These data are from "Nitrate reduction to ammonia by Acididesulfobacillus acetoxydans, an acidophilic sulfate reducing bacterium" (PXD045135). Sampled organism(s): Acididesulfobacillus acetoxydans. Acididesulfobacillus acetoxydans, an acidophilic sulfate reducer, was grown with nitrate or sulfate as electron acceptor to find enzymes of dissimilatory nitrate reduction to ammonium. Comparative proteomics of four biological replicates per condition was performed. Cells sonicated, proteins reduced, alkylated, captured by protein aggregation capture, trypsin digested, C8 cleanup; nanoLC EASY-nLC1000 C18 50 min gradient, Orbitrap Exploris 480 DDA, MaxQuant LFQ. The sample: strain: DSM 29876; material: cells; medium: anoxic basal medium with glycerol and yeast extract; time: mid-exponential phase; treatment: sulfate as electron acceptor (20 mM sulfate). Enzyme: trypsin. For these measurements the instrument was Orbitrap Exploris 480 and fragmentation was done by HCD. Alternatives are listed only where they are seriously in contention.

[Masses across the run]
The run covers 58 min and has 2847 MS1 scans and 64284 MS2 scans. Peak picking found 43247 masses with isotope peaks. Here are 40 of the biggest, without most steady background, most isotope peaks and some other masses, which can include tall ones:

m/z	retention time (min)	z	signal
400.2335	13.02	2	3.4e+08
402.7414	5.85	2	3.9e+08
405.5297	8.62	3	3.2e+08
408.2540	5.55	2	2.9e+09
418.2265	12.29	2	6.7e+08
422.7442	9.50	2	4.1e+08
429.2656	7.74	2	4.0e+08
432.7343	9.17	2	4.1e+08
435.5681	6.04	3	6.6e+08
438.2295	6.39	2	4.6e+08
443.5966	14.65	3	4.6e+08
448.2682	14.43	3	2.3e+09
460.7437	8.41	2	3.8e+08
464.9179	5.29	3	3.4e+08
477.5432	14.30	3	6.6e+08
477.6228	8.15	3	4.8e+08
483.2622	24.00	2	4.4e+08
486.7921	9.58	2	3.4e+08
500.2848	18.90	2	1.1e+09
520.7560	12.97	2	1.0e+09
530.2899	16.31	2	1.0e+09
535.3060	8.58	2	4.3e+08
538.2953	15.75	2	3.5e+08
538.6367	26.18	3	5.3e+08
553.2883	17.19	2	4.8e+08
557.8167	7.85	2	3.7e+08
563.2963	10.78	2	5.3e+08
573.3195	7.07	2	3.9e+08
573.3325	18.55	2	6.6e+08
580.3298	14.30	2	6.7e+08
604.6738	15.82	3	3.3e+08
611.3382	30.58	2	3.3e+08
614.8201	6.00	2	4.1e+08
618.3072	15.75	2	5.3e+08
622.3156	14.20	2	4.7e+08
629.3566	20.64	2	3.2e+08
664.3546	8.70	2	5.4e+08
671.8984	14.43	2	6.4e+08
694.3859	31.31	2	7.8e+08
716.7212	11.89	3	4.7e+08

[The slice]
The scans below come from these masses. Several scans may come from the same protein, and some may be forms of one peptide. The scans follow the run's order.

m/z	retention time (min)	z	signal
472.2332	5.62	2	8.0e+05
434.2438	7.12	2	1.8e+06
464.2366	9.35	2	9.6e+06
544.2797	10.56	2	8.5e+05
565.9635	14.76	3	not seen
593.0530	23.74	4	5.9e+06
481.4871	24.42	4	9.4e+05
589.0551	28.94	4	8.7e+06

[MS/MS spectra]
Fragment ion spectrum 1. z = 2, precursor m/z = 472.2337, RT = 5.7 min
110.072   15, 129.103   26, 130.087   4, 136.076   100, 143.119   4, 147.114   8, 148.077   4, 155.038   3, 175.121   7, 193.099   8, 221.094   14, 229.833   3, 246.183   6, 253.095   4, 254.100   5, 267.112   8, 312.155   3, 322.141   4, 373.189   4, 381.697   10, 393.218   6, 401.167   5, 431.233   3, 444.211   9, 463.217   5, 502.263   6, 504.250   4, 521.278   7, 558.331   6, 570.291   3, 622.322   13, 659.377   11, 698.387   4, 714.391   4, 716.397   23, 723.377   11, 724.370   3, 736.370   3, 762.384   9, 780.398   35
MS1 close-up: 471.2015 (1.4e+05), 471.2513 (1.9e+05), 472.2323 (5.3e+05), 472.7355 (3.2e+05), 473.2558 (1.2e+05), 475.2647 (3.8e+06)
Rank 1: YGTTQM(ox)VK (0.99)
Marked peaks: 129.10 y(1)-H2O; 130.09 y(1)-NH3; 136.08 immonium Y; 147.11 y(1); 193.10 a(2); 221.09 b(2); 246.18 y(2); 322.14 b(3); 381.70 y(7)-H2O^2+; 393.22 y(3); 504.25 y(4)-NH3; 521.28 y(4); 558.33 y(5)-CH4SO; 622.32 y(5); 659.38 y(6)-CH4SO; 716.40 y(7)-CH4SO; 723.38 y(6); 762.38 y(7)-H2O; 780.40 y(7)

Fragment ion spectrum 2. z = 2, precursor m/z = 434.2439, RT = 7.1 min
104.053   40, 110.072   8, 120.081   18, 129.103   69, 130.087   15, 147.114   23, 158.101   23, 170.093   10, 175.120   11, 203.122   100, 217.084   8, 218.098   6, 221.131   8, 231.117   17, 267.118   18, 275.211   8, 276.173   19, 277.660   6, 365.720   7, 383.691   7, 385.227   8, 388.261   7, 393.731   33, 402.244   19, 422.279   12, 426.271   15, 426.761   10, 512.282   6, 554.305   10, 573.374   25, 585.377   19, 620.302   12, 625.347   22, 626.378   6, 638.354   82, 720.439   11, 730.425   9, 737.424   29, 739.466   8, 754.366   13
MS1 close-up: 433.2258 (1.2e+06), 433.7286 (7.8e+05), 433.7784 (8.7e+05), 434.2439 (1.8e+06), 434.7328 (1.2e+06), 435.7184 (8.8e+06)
Rank 1: M(ox)FGKLQK (0.99)
Marked peaks: 104.05 immonium M; 120.08 immonium F; 129.10 y(1)-H2O; 130.09 y(1)-NH3; 147.11 y(1); 267.12 a(2); 388.26 y(3); 402.24 precursor-CH4SO^2+; 573.37 y(5); 720.44 y(6)

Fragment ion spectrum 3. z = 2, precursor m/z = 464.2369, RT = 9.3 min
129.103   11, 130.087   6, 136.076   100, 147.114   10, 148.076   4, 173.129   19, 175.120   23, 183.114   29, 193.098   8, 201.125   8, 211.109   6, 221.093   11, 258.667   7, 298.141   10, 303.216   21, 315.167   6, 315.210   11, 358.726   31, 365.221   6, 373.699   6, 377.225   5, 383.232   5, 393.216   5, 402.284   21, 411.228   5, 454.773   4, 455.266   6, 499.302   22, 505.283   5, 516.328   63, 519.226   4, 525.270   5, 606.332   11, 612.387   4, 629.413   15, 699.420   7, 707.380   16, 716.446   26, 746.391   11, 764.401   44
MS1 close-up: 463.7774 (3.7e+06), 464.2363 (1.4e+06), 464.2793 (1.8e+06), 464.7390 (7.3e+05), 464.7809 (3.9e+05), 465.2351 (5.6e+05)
Against scan 1, this peptide measures about 15.99 Da lighter. Shared peaks include scan 1's b(2) and y(1). Shifted by that mass: scan 1's y(3) to 377.23, y(4) to 505.28, y(5) to 606.33, y(6) to 707.38, y(7) to 764.40.
Rank 1: YGTTQMVK (0.99)
Marked peaks: 129.10 y(1)-H2O; 130.09 y(1)-NH3; 136.08 immonium Y; 147.11 y(1); 193.10 a(2); 221.09 b(2); 373.70 y(7)-H2O^2+; 377.23 y(3); 505.28 y(4); 606.33 y(5); 707.38 y(6); 746.39 y(7)-H2O; 764.40 y(7)

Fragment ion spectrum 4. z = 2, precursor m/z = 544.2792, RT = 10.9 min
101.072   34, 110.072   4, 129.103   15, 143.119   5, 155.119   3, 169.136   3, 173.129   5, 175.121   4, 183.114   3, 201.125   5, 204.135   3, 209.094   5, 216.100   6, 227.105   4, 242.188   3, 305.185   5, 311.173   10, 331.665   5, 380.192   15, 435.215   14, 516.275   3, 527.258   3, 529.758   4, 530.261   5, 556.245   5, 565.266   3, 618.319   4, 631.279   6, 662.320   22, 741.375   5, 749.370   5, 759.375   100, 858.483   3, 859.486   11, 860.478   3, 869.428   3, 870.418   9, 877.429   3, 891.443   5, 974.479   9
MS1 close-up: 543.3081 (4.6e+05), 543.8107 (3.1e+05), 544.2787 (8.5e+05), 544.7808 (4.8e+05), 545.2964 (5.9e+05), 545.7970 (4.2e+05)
Rank 1: ISQPPEMTGK (0.99)
Marked peaks: 101.07 immonium Q; 129.10 y(1)-H2O; 173.13 a(2); 183.11 b(2)-H2O; 201.13 b(2); 204.14 y(2); 209.09 internal PE-H2O; 216.10 internal SQ; 227.11 internal PE; 305.19 y(3); 311.17 b(3)-H2O; 331.67 y(6)^2+; 380.19 y(7)^2+; 435.22 y(8)-H2O^2+; 556.25 internal PPEMT; 565.27 y(5); 662.32 y(6); 741.38 y(7)-H2O; 759.38 y(7); 869.43 y(8)-H2O; 870.42 y(8)-NH3; 974.48 y(9)

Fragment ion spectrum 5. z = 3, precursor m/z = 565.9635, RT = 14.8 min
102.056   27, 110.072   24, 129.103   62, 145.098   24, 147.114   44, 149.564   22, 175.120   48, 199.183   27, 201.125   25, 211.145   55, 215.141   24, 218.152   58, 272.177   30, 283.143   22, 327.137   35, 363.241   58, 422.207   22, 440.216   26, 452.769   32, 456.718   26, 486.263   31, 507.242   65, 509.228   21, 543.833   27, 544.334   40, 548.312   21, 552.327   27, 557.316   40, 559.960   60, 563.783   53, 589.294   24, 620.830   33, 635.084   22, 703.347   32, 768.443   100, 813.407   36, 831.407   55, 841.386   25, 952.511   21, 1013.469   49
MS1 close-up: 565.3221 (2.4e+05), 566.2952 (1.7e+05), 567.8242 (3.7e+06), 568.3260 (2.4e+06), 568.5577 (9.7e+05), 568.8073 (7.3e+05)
Rank 1: QGGTLLITADHGNAEAK (0.90)
Marked peaks: 102.06 immonium E; 110.07 immonium H; 129.10 y(1)-H2O; 147.11 y(1); 201.13 y(2)-NH3; 218.15 y(2); 327.14 b(4)-NH3; 440.22 b(5)-NH3; 456.72 y(9)^2+; 507.24 y(10)^2+; 559.96 precursor-H2O^3+; 563.78 y(11)^2+; 589.29 y(6); 841.39 y(8); 952.51 b(10)-H2O; 1013.47 y(10)

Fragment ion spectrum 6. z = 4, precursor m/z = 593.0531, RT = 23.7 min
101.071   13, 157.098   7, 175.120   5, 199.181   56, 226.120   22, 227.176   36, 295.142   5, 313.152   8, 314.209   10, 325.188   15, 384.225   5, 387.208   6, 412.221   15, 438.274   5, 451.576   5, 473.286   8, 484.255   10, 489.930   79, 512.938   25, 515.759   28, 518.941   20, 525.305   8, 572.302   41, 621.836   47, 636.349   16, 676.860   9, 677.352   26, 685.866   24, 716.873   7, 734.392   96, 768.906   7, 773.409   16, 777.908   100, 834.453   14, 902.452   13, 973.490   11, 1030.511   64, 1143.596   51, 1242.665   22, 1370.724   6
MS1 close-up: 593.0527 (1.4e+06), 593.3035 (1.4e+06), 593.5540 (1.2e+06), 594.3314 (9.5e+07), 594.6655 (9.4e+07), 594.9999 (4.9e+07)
Rank 1: ALASGM(ox)GETAAGALAAVDKSYDKR (0.60)
Marked peaks: 175.12 y(1); 325.19 b(4)-H2O

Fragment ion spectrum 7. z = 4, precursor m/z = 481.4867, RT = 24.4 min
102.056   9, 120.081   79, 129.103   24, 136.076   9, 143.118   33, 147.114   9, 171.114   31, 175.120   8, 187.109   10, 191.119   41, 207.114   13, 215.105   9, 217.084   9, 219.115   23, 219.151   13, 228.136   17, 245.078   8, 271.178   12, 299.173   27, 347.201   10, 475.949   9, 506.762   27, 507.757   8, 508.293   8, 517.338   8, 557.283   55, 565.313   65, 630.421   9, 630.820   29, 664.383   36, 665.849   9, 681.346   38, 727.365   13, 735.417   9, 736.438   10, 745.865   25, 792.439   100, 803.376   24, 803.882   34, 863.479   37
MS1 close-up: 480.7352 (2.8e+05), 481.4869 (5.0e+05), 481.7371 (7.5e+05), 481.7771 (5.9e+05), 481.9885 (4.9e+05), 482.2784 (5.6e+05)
Rank 1: AFVDETFTGFDRGAHPR (0.99)
Marked peaks: 102.06 immonium E; 120.08 immonium F; 175.12 y(1); 191.12 a(2); 219.12 b(2); 347.20 y(6)^2+; 506.76 y(9)^2+; 557.28 y(10)^2+; 630.82 y(11)^2+; 681.35 y(12)^2+; 745.87 y(13)^2+; 803.38 y(14)^2+; 803.88 y(14)^2+ isotope
Likely co-fragmented peptide: VAGAVGFSVR, 2+, precursor 481.78. Ions: 171.11 b(2); 228.14 b(3); 299.17 b(4); 508.29 y(4); 565.31 y(5); 664.38 y(6); 735.42 y(7); 792.44 y(8); 863.48 y(9)

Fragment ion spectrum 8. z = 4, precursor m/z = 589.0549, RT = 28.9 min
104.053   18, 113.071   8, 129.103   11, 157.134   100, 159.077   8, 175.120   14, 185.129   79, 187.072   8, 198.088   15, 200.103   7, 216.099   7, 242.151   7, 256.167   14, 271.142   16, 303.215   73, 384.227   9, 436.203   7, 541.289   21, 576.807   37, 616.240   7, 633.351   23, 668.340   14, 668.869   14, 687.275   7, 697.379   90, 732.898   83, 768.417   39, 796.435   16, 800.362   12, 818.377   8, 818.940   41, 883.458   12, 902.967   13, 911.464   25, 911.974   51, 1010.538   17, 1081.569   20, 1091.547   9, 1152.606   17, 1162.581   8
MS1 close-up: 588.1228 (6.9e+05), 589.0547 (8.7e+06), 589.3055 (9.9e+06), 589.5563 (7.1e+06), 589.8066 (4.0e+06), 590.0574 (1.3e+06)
Rank 1: ALASGMGETAAGALAAVDKSYDKR (0.99)
Marked peaks: 104.05 immonium M; 157.13 a(2); 159.08 internal AS; 175.12 y(1); 185.13 b(2); 187.07 internal GE; 198.09 internal ASG-H2O; 200.10 internal AAG; 216.10 internal ASG; 242.15 internal GAL; 256.17 b(3); 271.14 internal AAGA; 303.22 y(2); 541.29 y(9)^2+; 576.81 y(10)^2+; 633.35 y(11)^2+; 668.34 y(5); 668.87 y(12)^2+; 697.38 y(13)^2+; 732.90 y(14)^2+; 768.42 y(15)^2+; 796.44 y(6); 800.36 b(9)-H2O; 818.38 b(9); 818.94 y(16)^2+; 883.46 y(17)^2+; 902.97 y(18)-H2O^2+; 911.46 y(7); 911.97 y(18)^2+; 1010.54 y(8); 1081.57 y(9); 1152.61 y(10)

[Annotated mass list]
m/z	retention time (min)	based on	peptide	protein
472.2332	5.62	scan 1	YGTTQM(ox)VK	Aldehyde ferredoxin oxidoreductase (A0A8S0W5Q3)
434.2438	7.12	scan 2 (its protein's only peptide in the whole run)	M(ox)FGKLQK	Sporulation protein YqfC (A0A8S0XDF9) (rests on one peptide)
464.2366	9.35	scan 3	YGTTQMVK	Aldehyde ferredoxin oxidoreductase (A0A8S0W5Q3)
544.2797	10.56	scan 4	ISQPPEMTGK	gpmI
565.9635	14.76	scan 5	QGGTLLITADHGNAEAK	gpmI
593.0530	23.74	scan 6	ALASGM(ox)GETAAGALAAVDKSYDKR (uncertain)	gpmI, if the peptide is right
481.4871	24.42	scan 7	AFVDETFTGFDRGAHPR	gpmI
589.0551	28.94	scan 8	ALASGMGETAAGALAAVDKSYDKR	gpmI

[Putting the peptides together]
- Scans 4, 5, 7 and 8: 4 peptides of 2,3-bisphosphoglycerate-independent phosphoglycerate mutase (gpmI, A0A8S0X310). These scans cover residues 217-240, 284-300, 446-462 and 512-521 of its 525 residues. Scan 6 may belong here too.